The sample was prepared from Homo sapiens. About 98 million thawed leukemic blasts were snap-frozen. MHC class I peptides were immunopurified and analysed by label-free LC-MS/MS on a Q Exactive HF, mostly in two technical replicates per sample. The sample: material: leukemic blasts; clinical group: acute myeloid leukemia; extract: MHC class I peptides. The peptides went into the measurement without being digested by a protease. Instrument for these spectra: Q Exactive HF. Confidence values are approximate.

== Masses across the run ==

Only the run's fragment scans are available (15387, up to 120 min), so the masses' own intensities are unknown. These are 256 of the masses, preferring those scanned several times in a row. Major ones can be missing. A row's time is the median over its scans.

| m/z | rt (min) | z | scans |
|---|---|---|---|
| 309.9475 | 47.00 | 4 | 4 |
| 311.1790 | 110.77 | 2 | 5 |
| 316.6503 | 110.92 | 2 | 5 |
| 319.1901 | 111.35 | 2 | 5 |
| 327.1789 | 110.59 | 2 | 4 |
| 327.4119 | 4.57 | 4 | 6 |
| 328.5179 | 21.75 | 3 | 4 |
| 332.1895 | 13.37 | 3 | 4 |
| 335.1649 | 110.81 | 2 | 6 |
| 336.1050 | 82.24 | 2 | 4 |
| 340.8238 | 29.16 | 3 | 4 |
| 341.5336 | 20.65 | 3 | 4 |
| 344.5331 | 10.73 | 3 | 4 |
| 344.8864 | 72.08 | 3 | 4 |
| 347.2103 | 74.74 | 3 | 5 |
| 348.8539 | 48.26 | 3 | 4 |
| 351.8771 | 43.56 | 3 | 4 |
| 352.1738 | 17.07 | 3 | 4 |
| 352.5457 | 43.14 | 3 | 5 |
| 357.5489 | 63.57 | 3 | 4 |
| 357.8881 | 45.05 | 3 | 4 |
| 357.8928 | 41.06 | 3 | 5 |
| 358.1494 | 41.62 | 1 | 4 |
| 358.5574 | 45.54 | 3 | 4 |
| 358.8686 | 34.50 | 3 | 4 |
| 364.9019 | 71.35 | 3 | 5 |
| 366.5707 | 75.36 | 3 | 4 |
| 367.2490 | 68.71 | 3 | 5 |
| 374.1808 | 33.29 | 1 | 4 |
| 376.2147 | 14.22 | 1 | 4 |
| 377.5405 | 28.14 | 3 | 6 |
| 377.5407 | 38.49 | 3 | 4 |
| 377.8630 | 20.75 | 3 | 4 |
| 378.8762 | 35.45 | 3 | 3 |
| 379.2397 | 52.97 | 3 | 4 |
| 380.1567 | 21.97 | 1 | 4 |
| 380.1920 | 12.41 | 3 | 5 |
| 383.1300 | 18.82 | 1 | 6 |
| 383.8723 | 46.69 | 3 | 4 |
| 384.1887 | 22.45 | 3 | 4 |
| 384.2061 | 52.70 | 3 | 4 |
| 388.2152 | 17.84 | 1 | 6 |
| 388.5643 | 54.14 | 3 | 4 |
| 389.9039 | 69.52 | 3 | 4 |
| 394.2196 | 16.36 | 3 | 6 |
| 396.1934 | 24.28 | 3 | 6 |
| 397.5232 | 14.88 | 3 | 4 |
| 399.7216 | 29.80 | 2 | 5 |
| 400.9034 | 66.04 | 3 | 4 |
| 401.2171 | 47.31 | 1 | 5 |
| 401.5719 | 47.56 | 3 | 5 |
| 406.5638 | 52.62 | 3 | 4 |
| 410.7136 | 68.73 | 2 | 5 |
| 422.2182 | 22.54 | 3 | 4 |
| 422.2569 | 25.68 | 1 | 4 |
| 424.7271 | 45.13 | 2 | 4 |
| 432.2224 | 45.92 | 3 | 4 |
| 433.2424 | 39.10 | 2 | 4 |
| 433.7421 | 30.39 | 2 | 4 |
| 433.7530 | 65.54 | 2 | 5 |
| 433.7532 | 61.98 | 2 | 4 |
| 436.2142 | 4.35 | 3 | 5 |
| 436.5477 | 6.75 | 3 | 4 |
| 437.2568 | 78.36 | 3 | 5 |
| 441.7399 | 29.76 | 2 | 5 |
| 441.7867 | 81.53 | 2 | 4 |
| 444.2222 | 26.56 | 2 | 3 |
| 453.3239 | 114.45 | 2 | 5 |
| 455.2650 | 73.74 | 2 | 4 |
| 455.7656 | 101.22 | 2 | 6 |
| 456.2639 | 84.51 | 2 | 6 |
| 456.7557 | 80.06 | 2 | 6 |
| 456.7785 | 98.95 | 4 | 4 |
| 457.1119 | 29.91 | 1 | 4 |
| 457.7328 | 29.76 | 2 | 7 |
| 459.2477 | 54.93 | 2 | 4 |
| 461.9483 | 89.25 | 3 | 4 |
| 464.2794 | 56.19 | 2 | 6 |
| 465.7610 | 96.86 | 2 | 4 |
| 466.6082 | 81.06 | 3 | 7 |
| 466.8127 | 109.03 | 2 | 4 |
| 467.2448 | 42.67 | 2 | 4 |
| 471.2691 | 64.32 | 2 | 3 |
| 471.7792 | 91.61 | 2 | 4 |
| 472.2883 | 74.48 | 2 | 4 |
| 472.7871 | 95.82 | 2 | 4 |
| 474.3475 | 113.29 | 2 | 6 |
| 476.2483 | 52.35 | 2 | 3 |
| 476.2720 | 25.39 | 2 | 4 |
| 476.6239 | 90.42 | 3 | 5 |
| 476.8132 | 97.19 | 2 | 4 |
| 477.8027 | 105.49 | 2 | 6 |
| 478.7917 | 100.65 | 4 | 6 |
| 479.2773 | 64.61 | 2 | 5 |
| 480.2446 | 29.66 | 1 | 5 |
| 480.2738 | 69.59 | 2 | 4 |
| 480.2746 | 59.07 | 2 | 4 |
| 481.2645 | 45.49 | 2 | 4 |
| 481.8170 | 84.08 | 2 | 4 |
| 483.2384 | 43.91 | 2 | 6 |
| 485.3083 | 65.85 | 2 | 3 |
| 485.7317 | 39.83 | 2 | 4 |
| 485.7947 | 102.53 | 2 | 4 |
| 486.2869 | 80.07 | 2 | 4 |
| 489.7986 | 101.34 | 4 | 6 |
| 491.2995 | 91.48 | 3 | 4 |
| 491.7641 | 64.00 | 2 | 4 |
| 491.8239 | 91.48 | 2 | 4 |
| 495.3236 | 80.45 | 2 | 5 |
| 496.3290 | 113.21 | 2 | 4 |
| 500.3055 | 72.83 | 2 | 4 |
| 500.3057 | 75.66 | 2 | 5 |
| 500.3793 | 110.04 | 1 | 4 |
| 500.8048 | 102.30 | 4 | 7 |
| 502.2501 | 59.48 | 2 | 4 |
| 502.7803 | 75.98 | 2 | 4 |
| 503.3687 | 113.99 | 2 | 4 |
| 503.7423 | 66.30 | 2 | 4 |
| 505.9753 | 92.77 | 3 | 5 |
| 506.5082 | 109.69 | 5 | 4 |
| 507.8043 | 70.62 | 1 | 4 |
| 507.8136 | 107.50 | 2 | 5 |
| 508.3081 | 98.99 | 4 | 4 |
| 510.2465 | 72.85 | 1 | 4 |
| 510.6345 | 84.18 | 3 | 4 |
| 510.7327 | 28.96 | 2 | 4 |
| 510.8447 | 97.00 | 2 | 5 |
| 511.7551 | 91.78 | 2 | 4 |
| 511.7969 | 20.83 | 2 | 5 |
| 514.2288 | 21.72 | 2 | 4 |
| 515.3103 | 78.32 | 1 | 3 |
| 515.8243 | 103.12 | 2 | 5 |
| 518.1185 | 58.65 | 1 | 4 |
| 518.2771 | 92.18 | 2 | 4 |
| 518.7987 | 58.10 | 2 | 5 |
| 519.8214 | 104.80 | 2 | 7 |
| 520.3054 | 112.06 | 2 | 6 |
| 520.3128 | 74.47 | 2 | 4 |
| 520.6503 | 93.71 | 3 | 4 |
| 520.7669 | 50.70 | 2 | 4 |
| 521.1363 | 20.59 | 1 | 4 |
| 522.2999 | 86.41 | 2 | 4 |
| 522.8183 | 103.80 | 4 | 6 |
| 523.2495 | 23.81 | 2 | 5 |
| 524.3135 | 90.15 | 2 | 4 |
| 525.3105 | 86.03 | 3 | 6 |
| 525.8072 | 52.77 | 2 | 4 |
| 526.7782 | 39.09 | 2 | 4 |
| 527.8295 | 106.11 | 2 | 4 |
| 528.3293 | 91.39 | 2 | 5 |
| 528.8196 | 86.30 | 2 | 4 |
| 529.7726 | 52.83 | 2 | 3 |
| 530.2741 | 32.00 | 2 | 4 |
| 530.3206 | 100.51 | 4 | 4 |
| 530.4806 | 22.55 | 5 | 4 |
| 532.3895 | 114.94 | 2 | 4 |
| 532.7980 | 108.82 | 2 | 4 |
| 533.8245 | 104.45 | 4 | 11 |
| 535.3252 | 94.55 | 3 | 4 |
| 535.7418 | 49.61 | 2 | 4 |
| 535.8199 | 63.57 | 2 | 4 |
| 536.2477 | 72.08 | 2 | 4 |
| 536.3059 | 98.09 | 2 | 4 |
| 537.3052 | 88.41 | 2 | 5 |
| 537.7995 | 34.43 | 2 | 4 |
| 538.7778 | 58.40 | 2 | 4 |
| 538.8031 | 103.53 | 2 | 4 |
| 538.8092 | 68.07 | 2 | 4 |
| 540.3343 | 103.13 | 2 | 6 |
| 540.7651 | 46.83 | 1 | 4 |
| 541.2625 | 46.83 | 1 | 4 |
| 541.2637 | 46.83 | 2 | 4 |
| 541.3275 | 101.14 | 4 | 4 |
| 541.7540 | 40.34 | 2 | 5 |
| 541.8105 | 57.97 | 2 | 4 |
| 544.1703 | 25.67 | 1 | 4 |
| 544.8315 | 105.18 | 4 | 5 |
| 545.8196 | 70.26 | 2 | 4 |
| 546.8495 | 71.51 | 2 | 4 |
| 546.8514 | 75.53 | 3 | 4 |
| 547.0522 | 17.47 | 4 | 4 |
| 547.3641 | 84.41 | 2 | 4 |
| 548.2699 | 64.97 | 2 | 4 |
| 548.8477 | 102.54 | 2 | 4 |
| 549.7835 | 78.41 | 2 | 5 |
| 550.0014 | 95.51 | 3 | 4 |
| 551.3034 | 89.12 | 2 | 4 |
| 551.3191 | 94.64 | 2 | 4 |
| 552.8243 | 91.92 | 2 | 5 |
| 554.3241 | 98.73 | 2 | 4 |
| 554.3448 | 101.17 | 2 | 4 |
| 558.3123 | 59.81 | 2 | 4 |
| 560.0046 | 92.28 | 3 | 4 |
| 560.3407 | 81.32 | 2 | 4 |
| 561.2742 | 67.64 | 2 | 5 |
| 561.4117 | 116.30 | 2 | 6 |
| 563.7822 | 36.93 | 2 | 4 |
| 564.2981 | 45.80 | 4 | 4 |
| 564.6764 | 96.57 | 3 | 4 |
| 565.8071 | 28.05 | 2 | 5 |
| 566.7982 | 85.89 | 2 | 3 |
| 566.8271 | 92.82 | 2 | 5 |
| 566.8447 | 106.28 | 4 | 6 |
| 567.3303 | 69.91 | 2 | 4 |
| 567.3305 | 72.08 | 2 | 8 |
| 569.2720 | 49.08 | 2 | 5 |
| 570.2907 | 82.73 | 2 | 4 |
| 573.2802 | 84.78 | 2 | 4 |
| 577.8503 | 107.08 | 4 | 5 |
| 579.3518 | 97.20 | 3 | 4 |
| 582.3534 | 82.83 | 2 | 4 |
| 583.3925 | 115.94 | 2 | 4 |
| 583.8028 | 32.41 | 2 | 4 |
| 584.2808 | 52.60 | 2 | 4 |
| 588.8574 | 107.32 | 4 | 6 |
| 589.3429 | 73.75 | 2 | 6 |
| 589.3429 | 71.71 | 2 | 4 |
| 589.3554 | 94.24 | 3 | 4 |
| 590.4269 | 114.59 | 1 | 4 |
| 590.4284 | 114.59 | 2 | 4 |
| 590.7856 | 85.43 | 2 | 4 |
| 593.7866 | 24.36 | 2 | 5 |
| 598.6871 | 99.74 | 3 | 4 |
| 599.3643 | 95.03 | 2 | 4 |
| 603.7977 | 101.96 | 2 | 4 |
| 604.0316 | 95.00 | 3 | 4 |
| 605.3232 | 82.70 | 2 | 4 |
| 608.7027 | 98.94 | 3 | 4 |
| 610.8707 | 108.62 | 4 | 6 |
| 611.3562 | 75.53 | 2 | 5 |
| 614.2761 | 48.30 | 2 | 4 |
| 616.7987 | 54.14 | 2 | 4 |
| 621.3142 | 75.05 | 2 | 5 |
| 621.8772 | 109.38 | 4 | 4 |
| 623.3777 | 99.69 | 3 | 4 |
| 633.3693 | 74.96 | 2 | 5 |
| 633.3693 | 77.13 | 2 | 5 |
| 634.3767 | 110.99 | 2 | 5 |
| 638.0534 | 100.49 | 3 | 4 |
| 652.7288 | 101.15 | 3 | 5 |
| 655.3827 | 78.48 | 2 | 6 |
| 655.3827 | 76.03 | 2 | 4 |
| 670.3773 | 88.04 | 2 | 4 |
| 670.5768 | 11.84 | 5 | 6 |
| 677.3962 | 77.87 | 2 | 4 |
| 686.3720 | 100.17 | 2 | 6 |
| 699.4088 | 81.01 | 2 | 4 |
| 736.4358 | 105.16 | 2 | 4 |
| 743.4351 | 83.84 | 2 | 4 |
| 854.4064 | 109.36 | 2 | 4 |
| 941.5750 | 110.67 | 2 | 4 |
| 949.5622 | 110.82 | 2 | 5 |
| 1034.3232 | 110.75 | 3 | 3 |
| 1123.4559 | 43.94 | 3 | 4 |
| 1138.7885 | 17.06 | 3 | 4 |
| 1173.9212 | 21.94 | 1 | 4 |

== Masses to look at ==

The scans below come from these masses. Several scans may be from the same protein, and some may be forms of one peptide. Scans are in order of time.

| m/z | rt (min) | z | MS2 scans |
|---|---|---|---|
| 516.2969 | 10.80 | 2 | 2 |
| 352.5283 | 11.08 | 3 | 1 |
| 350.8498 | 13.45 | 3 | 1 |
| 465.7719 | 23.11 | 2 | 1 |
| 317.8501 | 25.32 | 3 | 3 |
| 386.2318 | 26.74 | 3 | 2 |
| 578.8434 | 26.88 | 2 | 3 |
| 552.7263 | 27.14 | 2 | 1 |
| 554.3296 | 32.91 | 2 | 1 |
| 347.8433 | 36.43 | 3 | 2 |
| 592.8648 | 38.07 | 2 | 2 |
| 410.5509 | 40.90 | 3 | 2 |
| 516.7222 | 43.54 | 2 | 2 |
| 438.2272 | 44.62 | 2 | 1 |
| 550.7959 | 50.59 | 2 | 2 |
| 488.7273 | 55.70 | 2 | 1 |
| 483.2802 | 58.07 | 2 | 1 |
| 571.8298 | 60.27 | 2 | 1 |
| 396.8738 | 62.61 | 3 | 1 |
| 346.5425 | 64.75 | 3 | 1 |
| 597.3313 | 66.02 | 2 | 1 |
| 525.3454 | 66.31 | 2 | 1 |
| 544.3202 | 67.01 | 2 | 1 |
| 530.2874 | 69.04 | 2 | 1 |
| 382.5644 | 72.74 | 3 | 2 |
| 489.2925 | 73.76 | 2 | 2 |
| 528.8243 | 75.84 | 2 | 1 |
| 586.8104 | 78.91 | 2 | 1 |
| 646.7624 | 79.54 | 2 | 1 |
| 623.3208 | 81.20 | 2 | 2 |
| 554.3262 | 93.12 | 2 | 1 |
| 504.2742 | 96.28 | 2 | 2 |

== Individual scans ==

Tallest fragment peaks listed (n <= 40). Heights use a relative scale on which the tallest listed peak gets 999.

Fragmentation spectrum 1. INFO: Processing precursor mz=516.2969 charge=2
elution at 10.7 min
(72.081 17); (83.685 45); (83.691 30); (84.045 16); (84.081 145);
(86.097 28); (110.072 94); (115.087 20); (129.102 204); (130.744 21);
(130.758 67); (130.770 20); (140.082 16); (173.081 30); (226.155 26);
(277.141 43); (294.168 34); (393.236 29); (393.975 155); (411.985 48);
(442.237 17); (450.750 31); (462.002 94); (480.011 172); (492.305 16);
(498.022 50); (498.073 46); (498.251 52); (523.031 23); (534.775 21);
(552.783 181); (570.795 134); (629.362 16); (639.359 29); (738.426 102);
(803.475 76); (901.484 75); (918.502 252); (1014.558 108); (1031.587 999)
Candidates, best first:
1. HRVVHRDL (prob. 90%)
Source protein: Cyclin-dependent kinase 6 (CDK6, Q00534)
Fragment ions: 72.08: imm. V | 86.10: imm. L/I | 110.07: imm. H | 277.14: b2-NH3 | 294.17: b2 | 393.24: b3 | 442.24: b7-NH3 2+ | 450.75: b7 2+ | 492.31: b4 | 629.36: b5 | 639.36: y5 | 738.43: y6 | 1031.59: prec

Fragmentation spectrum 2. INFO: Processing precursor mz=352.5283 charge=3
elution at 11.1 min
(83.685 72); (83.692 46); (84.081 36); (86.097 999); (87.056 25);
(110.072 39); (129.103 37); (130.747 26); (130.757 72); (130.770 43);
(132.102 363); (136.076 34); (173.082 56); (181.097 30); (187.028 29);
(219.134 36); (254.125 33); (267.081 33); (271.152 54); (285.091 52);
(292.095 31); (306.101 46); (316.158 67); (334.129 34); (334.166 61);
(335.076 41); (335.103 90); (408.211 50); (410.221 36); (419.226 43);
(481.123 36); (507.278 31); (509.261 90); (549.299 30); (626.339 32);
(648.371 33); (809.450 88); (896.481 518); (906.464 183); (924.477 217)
Candidates, best first:
1. NRHVRSSSL (prob. 99%)
Source protein: E3 ubiquitin-protein ligase SHPRH (SHPRH, Q149N8)
Fragment ions: 86.10: imm. L/I | 87.06: a1 | 110.07: imm. H | 132.10: y1 | 219.13: y2 | 254.13: b2-NH3 | 271.15: b2 | 408.21: b3 | 410.22: b7-H2O 2+ | 419.23: b7 2+ | 507.28: b4 | 549.30: y5 | 648.37: y6 | 896.48: a8 | 906.46: b8-H2O | 924.48: b8

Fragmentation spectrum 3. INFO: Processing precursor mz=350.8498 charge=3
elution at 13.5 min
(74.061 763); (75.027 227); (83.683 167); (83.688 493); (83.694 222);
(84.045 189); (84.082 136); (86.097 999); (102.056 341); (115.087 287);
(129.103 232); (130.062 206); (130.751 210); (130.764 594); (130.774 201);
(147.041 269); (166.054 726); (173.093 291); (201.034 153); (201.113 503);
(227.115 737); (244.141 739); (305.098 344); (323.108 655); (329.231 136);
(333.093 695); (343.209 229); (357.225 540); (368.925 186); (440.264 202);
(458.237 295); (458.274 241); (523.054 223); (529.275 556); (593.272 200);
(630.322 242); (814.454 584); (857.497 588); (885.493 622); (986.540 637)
Candidates, best first:
1. SRLTAREAM(+15.99) (prob. 99%)
Source protein: Casein kinase II subunit alpha (CSNK2A1, P68400) (or a close relative)
Fragment ions: 74.06: imm. T | 84.05: imm. E-H2O | 86.10: imm. L/I | 102.06: imm. E | 166.05: y1 | 173.09: y2-CH4SO | 227.12: b2-NH3 | 244.14: b2 | 329.23: a3 | 343.21: b6 2+ | 357.23: b3 | 440.26: b4-H2O | 458.24: y4-CH4SO | 458.27: b4 | 529.28: y5-CH4SO | 593.27: y5 | 630.32: y6-CH4SO | 814.45: b7 | 857.50: a8 | 885.49: b8

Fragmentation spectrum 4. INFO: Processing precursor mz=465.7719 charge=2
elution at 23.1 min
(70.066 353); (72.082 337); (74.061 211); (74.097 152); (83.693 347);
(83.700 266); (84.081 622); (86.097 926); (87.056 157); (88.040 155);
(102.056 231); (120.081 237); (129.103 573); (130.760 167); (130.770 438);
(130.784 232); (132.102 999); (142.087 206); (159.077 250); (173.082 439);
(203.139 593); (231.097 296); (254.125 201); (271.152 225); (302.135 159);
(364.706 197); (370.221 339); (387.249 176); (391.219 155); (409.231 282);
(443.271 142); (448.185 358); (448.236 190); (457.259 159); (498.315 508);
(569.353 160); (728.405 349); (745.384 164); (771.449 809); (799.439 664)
Candidates, best first:
1. NRVKTEAL (prob. 95%)
Source protein: PI-PLC X domain-containing protein 1 (PLCXD1, Q9NUJ7)
Fragment ions: 72.08: imm. V | 74.06: imm. T | 84.08: imm. K-NH3 | 86.10: imm. L/I | 87.06: a1 | 102.06: imm. E | 132.10: y1 | 203.14: y2 | 231.10: int. TE | 254.13: b2-NH3 | 271.15: b2 | 302.14: int. TEA | 364.71: b6 2+ | 370.22: b3 | 391.22: b7-H2O 2+ | 457.26: prec-NH3 2+ | 498.32: b4 | 728.41: b6 | 771.45: a7 | 799.44: b7

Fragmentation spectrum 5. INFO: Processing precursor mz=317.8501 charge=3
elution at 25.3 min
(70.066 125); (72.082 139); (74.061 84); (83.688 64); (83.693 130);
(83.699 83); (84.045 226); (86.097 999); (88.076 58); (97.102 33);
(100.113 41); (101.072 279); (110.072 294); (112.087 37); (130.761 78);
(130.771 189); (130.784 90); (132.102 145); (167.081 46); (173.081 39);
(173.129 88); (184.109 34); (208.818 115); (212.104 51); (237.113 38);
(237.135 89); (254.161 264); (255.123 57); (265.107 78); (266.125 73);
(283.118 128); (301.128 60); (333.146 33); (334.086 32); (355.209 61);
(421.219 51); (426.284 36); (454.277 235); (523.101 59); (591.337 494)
Candidates, best first:
1. RPTVHQTL (prob. 95%)
Source protein: Zinc finger MIZ domain-containing protein 1 (ZMIZ1, Q9ULJ6)
Fragment ions: 70.07: imm. P | 72.08: imm. V | 74.06: imm. T | 84.05: imm. Q-NH3 | 86.10: imm. L/I | 101.07: imm. Q | 110.07: imm. H | 112.09: imm. R-NH3 | 132.10: y1 | 237.14: b2-NH3 | 254.16: b2 | 266.13: int. HQ | 355.21: b3 | 426.28: a4 | 454.28: b4 | 591.34: b5

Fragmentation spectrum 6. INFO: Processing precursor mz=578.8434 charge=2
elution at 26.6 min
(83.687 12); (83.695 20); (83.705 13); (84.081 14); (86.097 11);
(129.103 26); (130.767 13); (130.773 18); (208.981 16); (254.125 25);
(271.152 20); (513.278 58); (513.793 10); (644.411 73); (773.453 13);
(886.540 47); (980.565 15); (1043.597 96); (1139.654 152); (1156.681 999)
Candidates, best first:
1. NRIEKREVL (prob. 90%)
Source protein: RNA polymerase-associated protein RTF1 homolog (RTF1, Q92541)
Fragment ions: 84.08: imm. K-NH3 | 86.10: imm. L/I | 254.13: b2-NH3 | 271.15: b2 | 513.28: b4 | 644.41: y5 | 773.45: y6 | 886.54: y7 | 1156.68: prec

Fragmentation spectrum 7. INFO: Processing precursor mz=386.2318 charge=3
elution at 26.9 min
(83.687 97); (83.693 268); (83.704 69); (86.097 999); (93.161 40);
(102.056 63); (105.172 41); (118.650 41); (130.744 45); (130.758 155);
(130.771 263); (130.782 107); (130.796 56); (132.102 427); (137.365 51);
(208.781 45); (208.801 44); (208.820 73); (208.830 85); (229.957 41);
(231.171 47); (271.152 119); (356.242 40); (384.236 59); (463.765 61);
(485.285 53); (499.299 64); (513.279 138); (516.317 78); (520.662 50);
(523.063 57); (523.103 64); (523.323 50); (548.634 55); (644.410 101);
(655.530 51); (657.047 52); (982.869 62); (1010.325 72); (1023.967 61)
The same neutral mass as scan 6, in a different charge state and at about the same time. Recurring here: that scan's b2, b4 and y5.
Candidates, best first:
1. NRIEKREVL (prob. 99%)
Source protein: RNA polymerase-associated protein RTF1 homolog (RTF1, Q92541)
Fragment ions: 86.10: imm. L/I | 102.06: imm. E | 132.10: y1 | 231.17: y2 | 271.15: b2 | 356.24: a3 | 384.24: b3 | 463.77: b7 2+ | 485.29: a4 | 513.28: b4 | 516.32: y4 | 644.41: y5

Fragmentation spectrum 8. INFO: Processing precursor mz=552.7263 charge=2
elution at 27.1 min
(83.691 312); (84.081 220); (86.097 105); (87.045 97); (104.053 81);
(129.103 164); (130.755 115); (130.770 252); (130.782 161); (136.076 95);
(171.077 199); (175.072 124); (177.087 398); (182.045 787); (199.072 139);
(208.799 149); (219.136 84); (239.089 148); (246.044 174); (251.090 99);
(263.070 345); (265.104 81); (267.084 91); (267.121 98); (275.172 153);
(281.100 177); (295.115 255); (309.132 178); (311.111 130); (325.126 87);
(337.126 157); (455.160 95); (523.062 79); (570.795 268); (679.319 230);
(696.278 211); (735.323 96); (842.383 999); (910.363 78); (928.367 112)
Candidates, best first:
1. DM(+15.99)YNRMTSA (prob. 99%)
Source protein: Mitochondrial import inner membrane translocase subunit Tim10 (TIMM10, P62072)
Fragment ions: 104.05: imm. M | 136.08: imm. Y | 177.09: y2 | 199.07: b2-CH4SO | 263.07: b2 | 679.32: y6 | 696.28: b5 | 842.38: y7 | 910.36: b7-H2O | 928.37: b7

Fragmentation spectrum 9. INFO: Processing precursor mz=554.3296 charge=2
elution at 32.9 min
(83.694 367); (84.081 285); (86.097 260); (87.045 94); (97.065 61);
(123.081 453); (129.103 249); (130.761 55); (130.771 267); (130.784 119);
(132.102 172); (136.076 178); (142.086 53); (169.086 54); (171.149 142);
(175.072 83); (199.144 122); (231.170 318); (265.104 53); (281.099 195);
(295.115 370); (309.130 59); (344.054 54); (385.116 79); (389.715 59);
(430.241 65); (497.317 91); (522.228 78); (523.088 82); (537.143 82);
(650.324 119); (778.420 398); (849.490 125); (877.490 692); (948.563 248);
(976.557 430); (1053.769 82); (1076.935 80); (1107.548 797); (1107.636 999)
Candidates, best first:
1. DSYRKKVVL (prob. 99%)
Source protein: Ras-related protein Ral-A (RALA, P11233) (or a close relative)
Fragment ions: 84.08: imm. K-NH3 | 86.10: imm. L/I | 132.10: y1 | 136.08: imm. Y | 175.07: a2 | 231.17: y2 | 389.72: b6 2+ | 430.24: b7-H2O 2+ | 522.23: b4 | 650.32: b5 | 778.42: b6 | 849.49: a7 | 877.49: b7 | 948.56: a8 | 976.56: b8

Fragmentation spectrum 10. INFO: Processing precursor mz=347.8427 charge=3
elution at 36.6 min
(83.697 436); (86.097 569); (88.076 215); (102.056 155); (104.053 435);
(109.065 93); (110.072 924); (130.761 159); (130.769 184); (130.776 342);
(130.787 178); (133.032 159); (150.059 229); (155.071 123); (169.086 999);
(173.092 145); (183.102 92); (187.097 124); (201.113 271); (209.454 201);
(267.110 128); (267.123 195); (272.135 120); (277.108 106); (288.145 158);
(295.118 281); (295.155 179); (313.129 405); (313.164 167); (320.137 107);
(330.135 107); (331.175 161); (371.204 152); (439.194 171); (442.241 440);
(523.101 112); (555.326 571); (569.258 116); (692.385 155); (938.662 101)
Candidates, best first:
1. DRVAIHEAM (prob. 99%)
Source protein: DNA replication licensing factor MCM5 (MCM5, P33992)
Fragment ions: 86.10: imm. L/I | 102.06: imm. E | 104.05: imm. M | 110.07: imm. H | 150.06: y1 | 272.14: b2 | 371.20: b3 | 442.24: b4 | 555.33: b5 | 692.39: b6

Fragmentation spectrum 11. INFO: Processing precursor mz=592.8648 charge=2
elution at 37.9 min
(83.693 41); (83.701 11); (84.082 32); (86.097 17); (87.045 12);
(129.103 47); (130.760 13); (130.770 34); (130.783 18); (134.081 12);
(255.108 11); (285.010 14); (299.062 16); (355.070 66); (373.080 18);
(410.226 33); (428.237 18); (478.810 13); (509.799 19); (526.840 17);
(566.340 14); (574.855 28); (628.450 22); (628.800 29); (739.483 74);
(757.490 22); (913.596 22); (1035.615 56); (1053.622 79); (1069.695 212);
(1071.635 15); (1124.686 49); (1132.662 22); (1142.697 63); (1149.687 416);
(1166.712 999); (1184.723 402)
Candidates, best first:
1. DRRERVLKL (prob. 98%)
Source protein: ELL-associated factor 2 (EAF2, Q96CJ1)
Fragment ions: 84.08: imm. K-NH3 | 86.10: imm. L/I | 255.11: b2-NH3 | 410.23: b3-H2O | 428.24: b3 | 526.84: y8-NH3 2+ | 628.45: y5 | 739.48: y6-H2O | 757.49: y6 | 913.60: y7 | 1035.62: b8-H2O | 1053.62: b8 | 1069.70: y8 | 1184.72: prec

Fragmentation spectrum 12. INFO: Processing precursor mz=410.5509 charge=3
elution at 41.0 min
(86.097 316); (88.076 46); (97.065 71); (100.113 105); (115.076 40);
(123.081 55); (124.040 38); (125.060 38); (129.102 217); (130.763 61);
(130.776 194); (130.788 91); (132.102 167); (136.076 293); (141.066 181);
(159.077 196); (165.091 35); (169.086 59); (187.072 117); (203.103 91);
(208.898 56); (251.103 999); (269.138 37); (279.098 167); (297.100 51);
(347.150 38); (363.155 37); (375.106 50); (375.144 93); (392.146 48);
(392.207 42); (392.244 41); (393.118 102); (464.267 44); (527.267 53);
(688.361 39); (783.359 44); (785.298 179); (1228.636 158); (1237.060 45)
Candidates, best first: no peptide assigned

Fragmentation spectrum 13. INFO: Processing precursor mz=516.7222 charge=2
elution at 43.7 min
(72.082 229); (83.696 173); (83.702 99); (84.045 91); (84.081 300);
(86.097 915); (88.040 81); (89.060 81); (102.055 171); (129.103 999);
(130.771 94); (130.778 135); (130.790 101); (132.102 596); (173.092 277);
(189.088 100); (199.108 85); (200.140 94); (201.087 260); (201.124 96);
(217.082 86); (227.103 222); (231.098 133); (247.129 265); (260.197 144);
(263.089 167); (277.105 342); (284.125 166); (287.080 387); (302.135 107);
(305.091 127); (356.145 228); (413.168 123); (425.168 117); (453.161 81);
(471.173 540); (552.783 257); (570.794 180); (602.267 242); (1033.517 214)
Candidates, best first:
1. AETEPEEDL (prob. 99%)
Source protein: Sodium channel protein type 3 subunit alpha (SCN3A, Q9NY46)
Fragment ions: 84.05: imm. E-H2O | 86.10: imm. L/I | 88.04: imm. D | 102.06: imm. E | 132.10: y1 | 173.09: a2 | 201.09: b2 | 247.13: y2 | 284.13: b3-H2O | 302.14: b3 | 356.15: int. EPE | 413.17: b4-H2O | 471.17: int. PEED | 602.27: y5

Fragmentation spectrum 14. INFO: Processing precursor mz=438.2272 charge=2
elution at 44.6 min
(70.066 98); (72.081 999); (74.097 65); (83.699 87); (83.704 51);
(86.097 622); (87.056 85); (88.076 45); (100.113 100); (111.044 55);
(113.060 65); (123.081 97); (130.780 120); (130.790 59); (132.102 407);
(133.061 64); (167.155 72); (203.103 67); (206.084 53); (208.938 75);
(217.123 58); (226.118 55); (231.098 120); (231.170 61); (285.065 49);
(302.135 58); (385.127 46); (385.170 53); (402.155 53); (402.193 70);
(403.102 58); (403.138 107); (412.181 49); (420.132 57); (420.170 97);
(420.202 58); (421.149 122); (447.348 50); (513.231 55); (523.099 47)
Candidates, best first:
1. TEATAGNVL (prob. 98%)
Source protein: Solute carrier family 38 member 10 (SLC38A10, Q9HBR0)
Fragment ions: 72.08: imm. V | 86.10: imm. L/I | 87.06: imm. N | 132.10: y1 | 203.10: a2 | 231.10: b2 | 231.17: y2 | 302.14: b3 | 385.17: b4-H2O | 513.23: b6-H2O

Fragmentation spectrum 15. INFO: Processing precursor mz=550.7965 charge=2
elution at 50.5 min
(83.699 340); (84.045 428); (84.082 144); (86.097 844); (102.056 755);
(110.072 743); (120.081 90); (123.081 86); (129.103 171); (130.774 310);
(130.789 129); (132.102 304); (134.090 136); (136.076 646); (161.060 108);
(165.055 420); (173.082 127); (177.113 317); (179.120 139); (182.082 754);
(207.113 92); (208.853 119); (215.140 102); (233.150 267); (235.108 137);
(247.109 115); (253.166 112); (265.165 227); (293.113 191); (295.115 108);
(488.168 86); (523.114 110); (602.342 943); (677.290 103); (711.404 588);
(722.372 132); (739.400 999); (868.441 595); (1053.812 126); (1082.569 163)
Candidates, best first:
1. IRFANHETL (prob. 98%)
Source protein: Ubiquitin-associated and SH3 domain-containing protein B (UBASH3B, Q8TF42)
Fragment ions: 84.05: imm. E-H2O | 86.10: imm. L/I | 102.06: imm. E | 110.07: imm. H | 120.08: imm. F | 132.10: y1 | 215.14: y2-H2O | 233.15: y2 | 253.17: b2-NH3 | 602.34: b5 | 711.40: a6 | 722.37: b6-NH3 | 739.40: b6 | 868.44: b7

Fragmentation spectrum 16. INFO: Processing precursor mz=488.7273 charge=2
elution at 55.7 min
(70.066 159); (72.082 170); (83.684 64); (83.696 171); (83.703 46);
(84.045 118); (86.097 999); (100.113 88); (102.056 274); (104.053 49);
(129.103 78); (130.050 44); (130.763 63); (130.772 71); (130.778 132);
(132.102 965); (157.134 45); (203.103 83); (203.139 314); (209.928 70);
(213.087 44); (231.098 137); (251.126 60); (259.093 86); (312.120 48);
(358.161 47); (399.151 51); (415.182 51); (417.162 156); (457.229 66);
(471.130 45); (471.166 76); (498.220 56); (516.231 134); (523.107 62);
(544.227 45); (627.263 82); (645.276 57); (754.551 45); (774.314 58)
Candidates, best first:
1. TEADVEEAL (prob. 99%)
Source protein: DNA replication licensing factor MCM5 (MCM5, P33992)
Fragment ions: 72.08: imm. V | 84.05: imm. E-H2O | 86.10: imm. L/I | 102.06: imm. E | 132.10: y1 | 203.10: a2 | 203.14: y2 | 213.09: b2-H2O | 231.10: b2 | 259.09: int. EE | 358.16: int. VEE | 399.15: b4-H2O | 415.18: int. EADV | 417.16: b4 | 498.22: b5-H2O | 516.23: b5 | 627.26: b6-H2O | 645.28: b6 | 774.31: b7

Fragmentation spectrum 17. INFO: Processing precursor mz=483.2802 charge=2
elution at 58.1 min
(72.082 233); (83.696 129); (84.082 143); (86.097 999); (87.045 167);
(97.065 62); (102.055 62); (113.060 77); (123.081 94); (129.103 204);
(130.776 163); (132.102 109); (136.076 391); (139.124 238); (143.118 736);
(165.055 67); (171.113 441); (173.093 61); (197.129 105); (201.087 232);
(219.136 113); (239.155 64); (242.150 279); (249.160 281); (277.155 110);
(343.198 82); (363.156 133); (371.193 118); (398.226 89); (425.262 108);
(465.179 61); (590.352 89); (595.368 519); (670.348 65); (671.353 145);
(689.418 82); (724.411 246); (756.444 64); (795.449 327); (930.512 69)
Candidates, best first:
1. GLAELGHRL (prob. 99%)
Source protein: Pre-B-cell leukemia transcription factor-interacting protein 1 (PBXIP1, Q96AQ6)
Fragment ions: 86.10: imm. L/I | 102.06: imm. E | 132.10: y1 | 143.12: a2 | 171.11: b2 | 173.09: int. AE-CO | 201.09: int. AE | 242.15: b3 | 343.20: a4 | 371.19: b4 | 398.23: y7 2+ | 425.26: y3 | 595.37: y5 | 724.41: y6 | 795.45: y7

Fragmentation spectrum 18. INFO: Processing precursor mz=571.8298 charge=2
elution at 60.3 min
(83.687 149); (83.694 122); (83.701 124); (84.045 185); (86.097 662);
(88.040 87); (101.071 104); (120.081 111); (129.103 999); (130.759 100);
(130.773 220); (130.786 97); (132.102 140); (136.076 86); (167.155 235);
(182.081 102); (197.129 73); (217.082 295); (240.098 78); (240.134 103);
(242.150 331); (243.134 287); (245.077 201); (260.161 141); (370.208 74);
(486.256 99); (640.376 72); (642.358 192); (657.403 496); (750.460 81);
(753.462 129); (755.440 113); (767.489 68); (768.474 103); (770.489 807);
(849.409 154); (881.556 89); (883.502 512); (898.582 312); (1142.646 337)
Candidates, best first:
1. DEKLRLQQL (prob. 99%)
Source protein: NADH dehydrogenase [ubiquinone] 1 beta subcomplex subunit 6 (NDUFB6, O95139)
Fragment ions: 84.05: imm. E-H2O | 86.10: imm. L/I | 88.04: a1 | 101.07: imm. Q | 132.10: y1 | 217.08: a2 | 242.15: y2-H2O | 243.13: y2-NH3 | 245.08: b2 | 260.16: y2 | 370.21: y3-H2O | 486.26: b4 | 640.38: y5-NH3 | 642.36: b5 | 657.40: y5 | 753.46: y6-NH3 | 755.44: b6 | 770.49: y6 | 881.56: y7-NH3 | 883.50: b7 | 898.58: y7 | 1142.65: prec

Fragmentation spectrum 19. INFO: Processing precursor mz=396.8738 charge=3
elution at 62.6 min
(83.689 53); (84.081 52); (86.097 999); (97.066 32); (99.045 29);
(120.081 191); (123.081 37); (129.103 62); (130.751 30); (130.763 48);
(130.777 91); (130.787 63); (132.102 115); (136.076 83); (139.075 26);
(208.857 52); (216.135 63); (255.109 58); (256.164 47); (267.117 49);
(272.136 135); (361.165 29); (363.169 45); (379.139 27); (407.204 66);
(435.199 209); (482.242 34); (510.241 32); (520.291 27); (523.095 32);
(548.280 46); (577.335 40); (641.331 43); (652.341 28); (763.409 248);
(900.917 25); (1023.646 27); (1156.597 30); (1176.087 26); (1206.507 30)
Candidates, best first:
1. DRYISKM(+15.99)FL (prob. 99%)
Source protein: Small nuclear ribonucleoprotein Sm D2 (SNRPD2, P62316)
Fragment ions: 84.08: imm. K-NH3 | 86.10: imm. L/I | 120.08: imm. F | 132.10: y1 | 136.08: imm. Y | 216.14: int. SK | 255.11: b2-NH3 | 272.14: b2 | 363.17: int. SKM(+15.99) | 407.20: a3 | 435.20: b3 | 510.24: int. SKM(+15.99)F | 520.29: a4 | 548.28: b4 | 577.34: y5-CH4SO | 641.33: y5 | 763.41: b6

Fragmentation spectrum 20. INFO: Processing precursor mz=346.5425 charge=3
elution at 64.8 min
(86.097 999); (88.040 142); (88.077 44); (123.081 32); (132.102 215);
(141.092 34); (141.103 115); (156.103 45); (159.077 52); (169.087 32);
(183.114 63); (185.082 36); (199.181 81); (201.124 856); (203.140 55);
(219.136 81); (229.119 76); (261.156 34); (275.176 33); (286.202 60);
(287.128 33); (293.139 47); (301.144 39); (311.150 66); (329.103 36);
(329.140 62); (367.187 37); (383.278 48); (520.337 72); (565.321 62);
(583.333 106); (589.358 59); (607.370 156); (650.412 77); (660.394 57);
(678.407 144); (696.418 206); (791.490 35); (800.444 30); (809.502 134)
Candidates, best first:
1. DLLLRHSAL (prob. 99%)
Source protein: Ubiquitin carboxyl-terminal hydrolase 24 (USP24, Q9UPU5)
Fragment ions: 86.10: imm. L/I | 88.04: a1 | 132.10: y1 | 159.08: int. SA | 201.12: a2 | 203.14: y2 | 229.12: b2 | 383.28: int. LLR | 520.34: int. LLRH | 565.32: y5-H2O | 583.33: y5 | 678.41: y6-H2O | 696.42: y6 | 791.49: y7-H2O | 809.50: y7

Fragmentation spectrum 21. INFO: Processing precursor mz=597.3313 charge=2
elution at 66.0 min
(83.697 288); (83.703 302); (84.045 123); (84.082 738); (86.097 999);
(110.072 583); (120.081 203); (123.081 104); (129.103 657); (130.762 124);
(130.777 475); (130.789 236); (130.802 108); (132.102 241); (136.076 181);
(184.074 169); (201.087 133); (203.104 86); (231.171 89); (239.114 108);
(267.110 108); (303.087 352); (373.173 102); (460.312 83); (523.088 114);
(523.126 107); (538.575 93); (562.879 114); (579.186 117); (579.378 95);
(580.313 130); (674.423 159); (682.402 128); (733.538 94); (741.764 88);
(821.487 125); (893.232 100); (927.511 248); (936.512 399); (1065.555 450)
Candidates, best first:
1. KEDFLRATTL (prob. 95%)
Source protein: Friend leukemia integration 1 transcription factor (FLI1, Q01543)
Fragment ions: 84.05: imm. E-H2O | 84.08: imm. K-NH3 | 86.10: imm. L/I | 120.08: imm. F | 132.10: y1 | 373.17: b3 | 674.42: y6 | 821.49: y7 | 936.51: y8 | 1065.56: y9

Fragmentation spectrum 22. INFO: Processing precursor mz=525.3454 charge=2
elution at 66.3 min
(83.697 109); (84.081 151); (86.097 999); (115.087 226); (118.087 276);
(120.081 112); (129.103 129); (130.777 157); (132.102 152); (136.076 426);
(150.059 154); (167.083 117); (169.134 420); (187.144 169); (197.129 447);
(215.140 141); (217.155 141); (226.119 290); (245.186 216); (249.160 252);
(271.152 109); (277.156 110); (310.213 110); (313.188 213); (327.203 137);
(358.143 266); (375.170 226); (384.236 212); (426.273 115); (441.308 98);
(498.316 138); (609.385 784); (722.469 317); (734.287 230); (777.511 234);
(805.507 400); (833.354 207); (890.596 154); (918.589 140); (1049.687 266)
Candidates, best first:
1. NRLPKPVLL (prob. 98%)
Source protein: MMS19 nucleotide excision repair protein homolog (MMS19, Q96T76)
Fragment ions: 84.08: imm. K-NH3 | 86.10: imm. L/I | 132.10: y1 | 245.19: y2 | 271.15: b2 | 310.21: int. PVL | 384.24: b3 | 441.31: y4 | 609.39: b5 | 777.51: a7 | 805.51: b7 | 890.60: a8 | 918.59: b8 | 1049.69: prec

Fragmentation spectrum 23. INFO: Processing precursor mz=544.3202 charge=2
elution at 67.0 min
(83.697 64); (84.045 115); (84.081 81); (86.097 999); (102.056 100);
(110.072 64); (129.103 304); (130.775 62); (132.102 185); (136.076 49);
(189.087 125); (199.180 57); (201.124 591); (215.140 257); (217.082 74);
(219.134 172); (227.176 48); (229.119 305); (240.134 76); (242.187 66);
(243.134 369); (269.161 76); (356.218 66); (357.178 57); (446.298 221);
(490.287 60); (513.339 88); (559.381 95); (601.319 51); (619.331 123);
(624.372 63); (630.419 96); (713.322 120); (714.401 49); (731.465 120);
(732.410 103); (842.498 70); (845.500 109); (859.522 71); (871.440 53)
Candidates, best first:
1. VEQTAIKVSL (prob. 99%)
Source protein: Zinc finger MIZ domain-containing protein 1 (ZMIZ1, Q9ULJ6) (or a close relative)
Fragment ions: 84.05: imm. E-H2O | 84.08: imm. K-NH3 | 86.10: imm. L/I | 102.06: imm. E | 132.10: y1 | 201.12: a2 | 219.13: y2 | 229.12: b2 | 242.19: int. IK | 357.18: b3 | 446.30: y4 | 559.38: y5 | 630.42: y6 | 731.47: y7 | 842.50: y8-NH3 | 859.52: y8

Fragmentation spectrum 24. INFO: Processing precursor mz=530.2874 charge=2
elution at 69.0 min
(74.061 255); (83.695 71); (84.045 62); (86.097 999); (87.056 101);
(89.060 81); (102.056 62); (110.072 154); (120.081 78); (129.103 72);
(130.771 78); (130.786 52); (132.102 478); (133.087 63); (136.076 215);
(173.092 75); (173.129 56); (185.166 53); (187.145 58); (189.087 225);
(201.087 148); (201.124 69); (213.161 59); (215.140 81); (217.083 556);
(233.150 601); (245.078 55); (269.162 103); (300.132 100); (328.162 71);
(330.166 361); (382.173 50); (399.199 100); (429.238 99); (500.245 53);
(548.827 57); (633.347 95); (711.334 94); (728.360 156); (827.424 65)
Candidates, best first:
1. SELVANNVTL (prob. 99%)
Source protein: Lamina-associated polypeptide 2, isoform alpha (TMPO, P42166)
Fragment ions: 74.06: imm. T | 84.05: imm. E-H2O | 86.10: imm. L/I | 87.06: imm. N | 102.06: imm. E | 132.10: y1 | 173.13: int. VT-CO | 185.17: int. LV-CO | 189.09: a2 | 201.12: int. VT | 213.16: int. LV | 215.14: y2-H2O | 217.08: b2 | 233.15: y2 | 300.13: int. ANN | 328.16: int. NNV | 330.17: b3 | 399.20: int. VANN | 429.24: b4 | 711.33: b7-NH3 | 728.36: b7 | 827.42: b8

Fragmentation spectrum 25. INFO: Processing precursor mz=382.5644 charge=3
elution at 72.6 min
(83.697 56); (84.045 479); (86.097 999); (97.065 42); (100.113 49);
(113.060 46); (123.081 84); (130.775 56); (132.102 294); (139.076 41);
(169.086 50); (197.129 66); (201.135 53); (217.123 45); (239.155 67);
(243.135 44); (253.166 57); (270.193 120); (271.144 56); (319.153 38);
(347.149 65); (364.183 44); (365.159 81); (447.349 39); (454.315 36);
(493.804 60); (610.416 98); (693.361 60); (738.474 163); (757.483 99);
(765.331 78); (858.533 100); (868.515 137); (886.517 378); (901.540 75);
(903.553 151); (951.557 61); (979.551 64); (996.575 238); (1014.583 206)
Candidates, best first:
1. LRLARFEQL (prob. 99%)
Source protein: Pre-mRNA-splicing factor SYF1 (XAB2, Q9HCS7)
Fragment ions: 84.05: imm. E-H2O | 86.10: imm. L/I | 132.10: y1 | 243.14: y2-NH3 | 253.17: b2-NH3 | 270.19: b2 | 454.32: b4 | 610.42: b5 | 757.48: b6 | 858.53: a7 | 868.52: b7-H2O | 886.52: b7 | 996.58: b8-H2O | 1014.58: b8

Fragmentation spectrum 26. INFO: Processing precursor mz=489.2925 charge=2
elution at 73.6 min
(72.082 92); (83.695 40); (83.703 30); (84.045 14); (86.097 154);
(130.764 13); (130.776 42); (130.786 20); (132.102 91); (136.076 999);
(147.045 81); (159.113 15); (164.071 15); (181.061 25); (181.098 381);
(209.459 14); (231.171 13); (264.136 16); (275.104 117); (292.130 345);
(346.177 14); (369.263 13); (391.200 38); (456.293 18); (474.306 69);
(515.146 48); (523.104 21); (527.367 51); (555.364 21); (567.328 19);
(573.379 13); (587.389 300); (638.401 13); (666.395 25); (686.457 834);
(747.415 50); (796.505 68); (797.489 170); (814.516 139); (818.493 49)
Candidates, best first:
1. YQVLRSVL (prob. 99%)
Source protein: Nucleolar protein 6 (NOL6, Q9H6R4)
Fragment ions: 72.08: imm. V | 84.05: imm. Q-NH3 | 86.10: imm. L/I | 132.10: y1 | 136.08: imm. Y | 231.17: y2 | 264.14: a2 | 275.10: b2-NH3 | 292.13: b2 | 369.26: int. VLR | 391.20: b3 | 456.29: y4-H2O | 474.31: y4 | 587.39: y5 | 686.46: y6 | 747.42: b6 | 796.51: y7-H2O | 797.49: y7-NH3 | 814.52: y7

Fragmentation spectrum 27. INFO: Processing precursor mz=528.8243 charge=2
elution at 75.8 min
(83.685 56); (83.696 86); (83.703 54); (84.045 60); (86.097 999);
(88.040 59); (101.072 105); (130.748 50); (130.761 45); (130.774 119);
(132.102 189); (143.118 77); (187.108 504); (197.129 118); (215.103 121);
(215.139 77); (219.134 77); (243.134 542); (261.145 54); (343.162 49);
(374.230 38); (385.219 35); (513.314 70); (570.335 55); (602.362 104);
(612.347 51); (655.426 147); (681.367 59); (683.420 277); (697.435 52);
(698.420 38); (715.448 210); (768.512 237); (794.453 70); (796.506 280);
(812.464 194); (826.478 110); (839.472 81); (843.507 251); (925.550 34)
Candidates, best first:
1. DRIKGIIEL (prob. 99%)
Source protein: Ubiquitin carboxyl-terminal hydrolase 24 (USP24, Q9UPU5)
Fragment ions: 84.05: imm. E-H2O | 86.10: imm. L/I | 88.04: a1 | 132.10: y1 | 243.13: y2-H2O | 261.15: y2 | 374.23: y3 | 385.22: b3 | 513.31: b4 | 570.34: b5 | 655.43: a6 | 683.42: b6 | 768.51: a7 | 796.51: b7 | 925.55: b8

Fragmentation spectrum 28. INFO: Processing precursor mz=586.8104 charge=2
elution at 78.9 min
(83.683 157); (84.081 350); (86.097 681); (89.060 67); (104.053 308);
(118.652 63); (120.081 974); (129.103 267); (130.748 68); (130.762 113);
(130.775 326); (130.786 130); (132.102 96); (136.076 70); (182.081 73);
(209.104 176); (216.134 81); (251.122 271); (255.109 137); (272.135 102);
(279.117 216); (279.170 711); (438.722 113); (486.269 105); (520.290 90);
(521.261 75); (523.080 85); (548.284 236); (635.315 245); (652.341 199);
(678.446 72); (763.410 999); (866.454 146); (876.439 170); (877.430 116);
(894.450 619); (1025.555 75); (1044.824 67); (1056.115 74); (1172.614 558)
Compared with scan 19, the neutral mass is about 15.99 Da lighter. Shared peaks include scan 19's b2, b4, b6 and y1.
Candidates, best first:
1. DRYISKMFL (prob. 99%)
Source protein: Small nuclear ribonucleoprotein Sm D2 (SNRPD2, P62316)
Fragment ions: 84.08: imm. K-NH3 | 86.10: imm. L/I | 104.05: imm. M | 120.08: imm. F | 132.10: y1 | 136.08: imm. Y | 216.13: int. SK | 251.12: int. MF-CO | 255.11: b2-NH3 | 272.14: b2 | 279.12: int. MF | 279.17: y2 | 438.72: b7-H2O 2+ | 520.29: y8-H2O 2+ | 521.26: b8 2+ | 548.28: b4 | 635.32: b5 | 763.41: b6 | 866.45: a7 | 876.44: b7-H2O | 877.43: b7-NH3 | 894.45: b7 | 1172.61: prec

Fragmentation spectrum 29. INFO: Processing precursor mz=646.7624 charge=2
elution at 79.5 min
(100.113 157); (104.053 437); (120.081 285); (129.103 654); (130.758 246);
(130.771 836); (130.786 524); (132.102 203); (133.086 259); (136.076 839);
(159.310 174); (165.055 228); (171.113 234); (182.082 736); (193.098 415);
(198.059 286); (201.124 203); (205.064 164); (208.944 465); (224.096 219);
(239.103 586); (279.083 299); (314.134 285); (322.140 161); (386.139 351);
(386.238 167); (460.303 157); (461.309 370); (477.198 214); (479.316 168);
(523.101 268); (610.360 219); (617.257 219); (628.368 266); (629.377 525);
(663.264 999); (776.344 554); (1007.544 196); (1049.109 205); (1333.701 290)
Candidates, best first:
1. PTDYADIMM(+15.99)GY (prob. 90%)
2. PTDYADIM(+15.99)MGY (prob. 5%)
Positional isomers that this scan does not fully resolve.
Source protein: Zinc finger CCCH domain-containing protein 7B (ZC3H7B, Q9UGR2)
Fragment ions for the leading candidate: 104.05: imm. M | 136.08: imm. Y | 171.11: a2 | 182.08: y1 | 239.10: y2 | 314.13: b3 | 322.14: y3-CH4SO | 386.14: y3 | 477.20: b4 | 663.26: b6 | 776.34: b7

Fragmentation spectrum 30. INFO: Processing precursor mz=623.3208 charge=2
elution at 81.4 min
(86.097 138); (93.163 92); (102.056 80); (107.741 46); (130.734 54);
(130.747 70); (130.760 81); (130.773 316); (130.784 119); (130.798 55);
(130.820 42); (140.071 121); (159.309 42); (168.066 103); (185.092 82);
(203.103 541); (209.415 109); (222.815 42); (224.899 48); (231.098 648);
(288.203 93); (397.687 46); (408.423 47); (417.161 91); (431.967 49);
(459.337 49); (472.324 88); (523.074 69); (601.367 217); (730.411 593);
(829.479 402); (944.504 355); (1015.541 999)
Relative to scan 16, the neutral mass is about 269.19 Da heavier. Shared peaks include scan 16's b2 and b4. Shifted by that mass: that scan's y2 to 472.32 (y4 here).
Candidates, best first:
1. TEADVEEALRL (prob. 99%)
Source protein: DNA replication licensing factor MCM5 (MCM5, P33992)
Fragment ions: 86.10: imm. L/I | 102.06: imm. E | 203.10: a2 | 231.10: b2 | 288.20: y2 | 417.16: b4 | 472.32: y4 | 601.37: y5 | 730.41: y6 | 829.48: y7 | 944.50: y8 | 1015.54: y9

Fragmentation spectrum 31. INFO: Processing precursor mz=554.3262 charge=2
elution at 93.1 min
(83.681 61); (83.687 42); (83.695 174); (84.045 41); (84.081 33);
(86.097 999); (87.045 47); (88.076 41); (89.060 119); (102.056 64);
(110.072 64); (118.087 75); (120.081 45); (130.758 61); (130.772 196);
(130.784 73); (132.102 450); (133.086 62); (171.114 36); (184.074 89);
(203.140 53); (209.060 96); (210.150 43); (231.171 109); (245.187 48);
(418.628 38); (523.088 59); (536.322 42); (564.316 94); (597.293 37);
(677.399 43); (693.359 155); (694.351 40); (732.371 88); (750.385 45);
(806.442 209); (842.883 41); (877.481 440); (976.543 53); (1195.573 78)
Candidates, best first:
1. AEILHEIAVL (prob. 98%)
Source protein: Serine/threonine-protein kinase 17B (STK17B, O94768)
Fragment ions: 84.05: imm. E-H2O | 86.10: imm. L/I | 102.06: imm. E | 110.07: imm. H | 132.10: y1 | 171.11: int. AV | 231.17: y2 | 536.32: a5 | 564.32: b5 | 693.36: b6 | 806.44: b7 | 877.48: b8 | 976.54: b9

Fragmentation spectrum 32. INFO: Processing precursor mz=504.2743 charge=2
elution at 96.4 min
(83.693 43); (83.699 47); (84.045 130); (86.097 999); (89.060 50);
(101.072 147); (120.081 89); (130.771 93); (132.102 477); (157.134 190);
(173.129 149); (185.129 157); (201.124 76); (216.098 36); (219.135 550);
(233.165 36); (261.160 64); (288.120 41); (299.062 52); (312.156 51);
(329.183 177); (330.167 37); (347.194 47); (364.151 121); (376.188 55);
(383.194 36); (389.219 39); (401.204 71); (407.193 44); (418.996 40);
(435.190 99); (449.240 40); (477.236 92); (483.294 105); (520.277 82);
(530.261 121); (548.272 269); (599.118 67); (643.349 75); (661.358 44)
Candidates, best first:
1. LATDFIQSL (prob. 99%)
Source protein: Serine/threonine-protein kinase 17B (STK17B, O94768)
Fragment ions: 84.05: imm. Q-NH3 | 86.10: imm. L/I | 101.07: imm. Q | 120.08: imm. F | 132.10: y1 | 157.13: a2 | 185.13: b2 | 201.12: y2-H2O | 216.10: int. QS | 219.14: y2 | 233.17: int. FI-CO | 261.16: int. FI | 288.12: int. ATD | 329.18: y3-H2O | 330.17: y3-NH3 | 347.19: y3 | 364.15: int. TDF | 376.19: int. DFI | 383.19: b4-H2O | 389.22: int. FIQ | 401.20: b4 | 435.19: int. ATDF | 477.24: int. TDFI | 520.28: a5 | 530.26: b5-H2O | 548.27: b5 | 643.35: b6-H2O | 661.36: b6

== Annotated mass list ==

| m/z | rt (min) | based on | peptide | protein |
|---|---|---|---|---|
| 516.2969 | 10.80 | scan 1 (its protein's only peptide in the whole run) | HRVVHRDL | CDK6 (rests on one peptide) |
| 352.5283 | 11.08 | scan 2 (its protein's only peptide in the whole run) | NRHVRSSSL | SHPRH (rests on one peptide) |
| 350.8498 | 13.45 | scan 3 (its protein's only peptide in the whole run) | SRLTAREAM(+15.99) | CSNK2A1 (or a close relative) (rests on one peptide) |
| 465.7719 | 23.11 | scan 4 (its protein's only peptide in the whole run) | NRVKTEAL | PLCXD1 (rests on one peptide) |
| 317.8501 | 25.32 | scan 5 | RPTVHQTL | ZMIZ1 |
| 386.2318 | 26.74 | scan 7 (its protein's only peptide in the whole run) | NRIEKREVL | RTF1 (rests on one peptide) |
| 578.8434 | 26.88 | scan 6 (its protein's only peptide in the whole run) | NRIEKREVL | RTF1 (rests on one peptide) |
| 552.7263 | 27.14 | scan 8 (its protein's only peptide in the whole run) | DM(+15.99)YNRMTSA | TIMM10 (rests on one peptide) |
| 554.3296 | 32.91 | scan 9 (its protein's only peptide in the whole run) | DSYRKKVVL | RALA (or a close relative) (rests on one peptide) |
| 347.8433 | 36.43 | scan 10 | DRVAIHEAM | MCM5 |
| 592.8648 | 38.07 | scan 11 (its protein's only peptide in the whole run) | DRRERVLKL | EAF2 (rests on one peptide) |
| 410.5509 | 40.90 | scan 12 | not assigned | - |
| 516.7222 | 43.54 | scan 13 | AETEPEEDL | SCN3A |
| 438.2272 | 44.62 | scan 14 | TEATAGNVL | SLC38A10 |
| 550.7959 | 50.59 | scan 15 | IRFANHETL | UBASH3B |
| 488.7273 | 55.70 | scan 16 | TEADVEEAL | MCM5 |
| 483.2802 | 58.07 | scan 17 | GLAELGHRL | PBXIP1 |
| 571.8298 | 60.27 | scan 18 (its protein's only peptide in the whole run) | DEKLRLQQL | NDUFB6 (rests on one peptide) |
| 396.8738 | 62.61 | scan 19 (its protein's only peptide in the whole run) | DRYISKM(+15.99)FL | SNRPD2 (rests on one peptide) |
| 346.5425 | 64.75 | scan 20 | DLLLRHSAL | USP24 |
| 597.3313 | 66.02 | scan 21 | KEDFLRATTL | FLI1 |
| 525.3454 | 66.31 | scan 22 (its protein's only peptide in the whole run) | NRLPKPVLL | MMS19 (rests on one peptide) |
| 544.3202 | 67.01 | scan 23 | VEQTAIKVSL | ZMIZ1 (or a close relative) |
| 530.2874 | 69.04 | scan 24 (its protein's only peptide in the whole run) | SELVANNVTL | TMPO (rests on one peptide) |
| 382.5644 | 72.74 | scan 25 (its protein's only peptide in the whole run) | LRLARFEQL | XAB2 (rests on one peptide) |
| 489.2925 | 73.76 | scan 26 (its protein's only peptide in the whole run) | YQVLRSVL | NOL6 (rests on one peptide) |
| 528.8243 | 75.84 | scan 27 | DRIKGIIEL | USP24 |
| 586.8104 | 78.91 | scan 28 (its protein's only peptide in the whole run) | DRYISKMFL | SNRPD2 (rests on one peptide) |
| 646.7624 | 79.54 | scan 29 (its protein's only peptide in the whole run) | PTDYADIMM(+15.99)GY (site uncertain) | ZC3H7B (rests on one peptide) |
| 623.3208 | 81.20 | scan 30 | TEADVEEALRL | MCM5 |
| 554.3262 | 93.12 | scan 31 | AEILHEIAVL | STK17B |
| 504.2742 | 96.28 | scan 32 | LATDFIQSL | STK17B |

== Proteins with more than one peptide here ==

- Scans 5 and 23: 2 peptides of Zinc finger MIZ domain-containing protein 1 (ZMIZ1, Q9ULJ6). These scans cover residues 593-600 and 731-740 of its 1067 residues. 1 of the peptides could also come from a close relative.
- Scans 10, 16 and 30: 3 peptides of DNA replication licensing factor MCM5 (MCM5, P33992). These scans cover residues 454-462 and 633-643 of its 734 residues.
- Scans 20 and 27: 2 peptides of Ubiquitin carboxyl-terminal hydrolase 24 (USP24, Q9UPU5). These scans cover residues 457-465 and 2301-2309 of its 2620 residues.
- Scans 31 and 32: 2 peptides of Serine/threonine-protein kinase 17B (STK17B, O94768). These scans cover residues 75-84 and 265-273 of its 372 residues.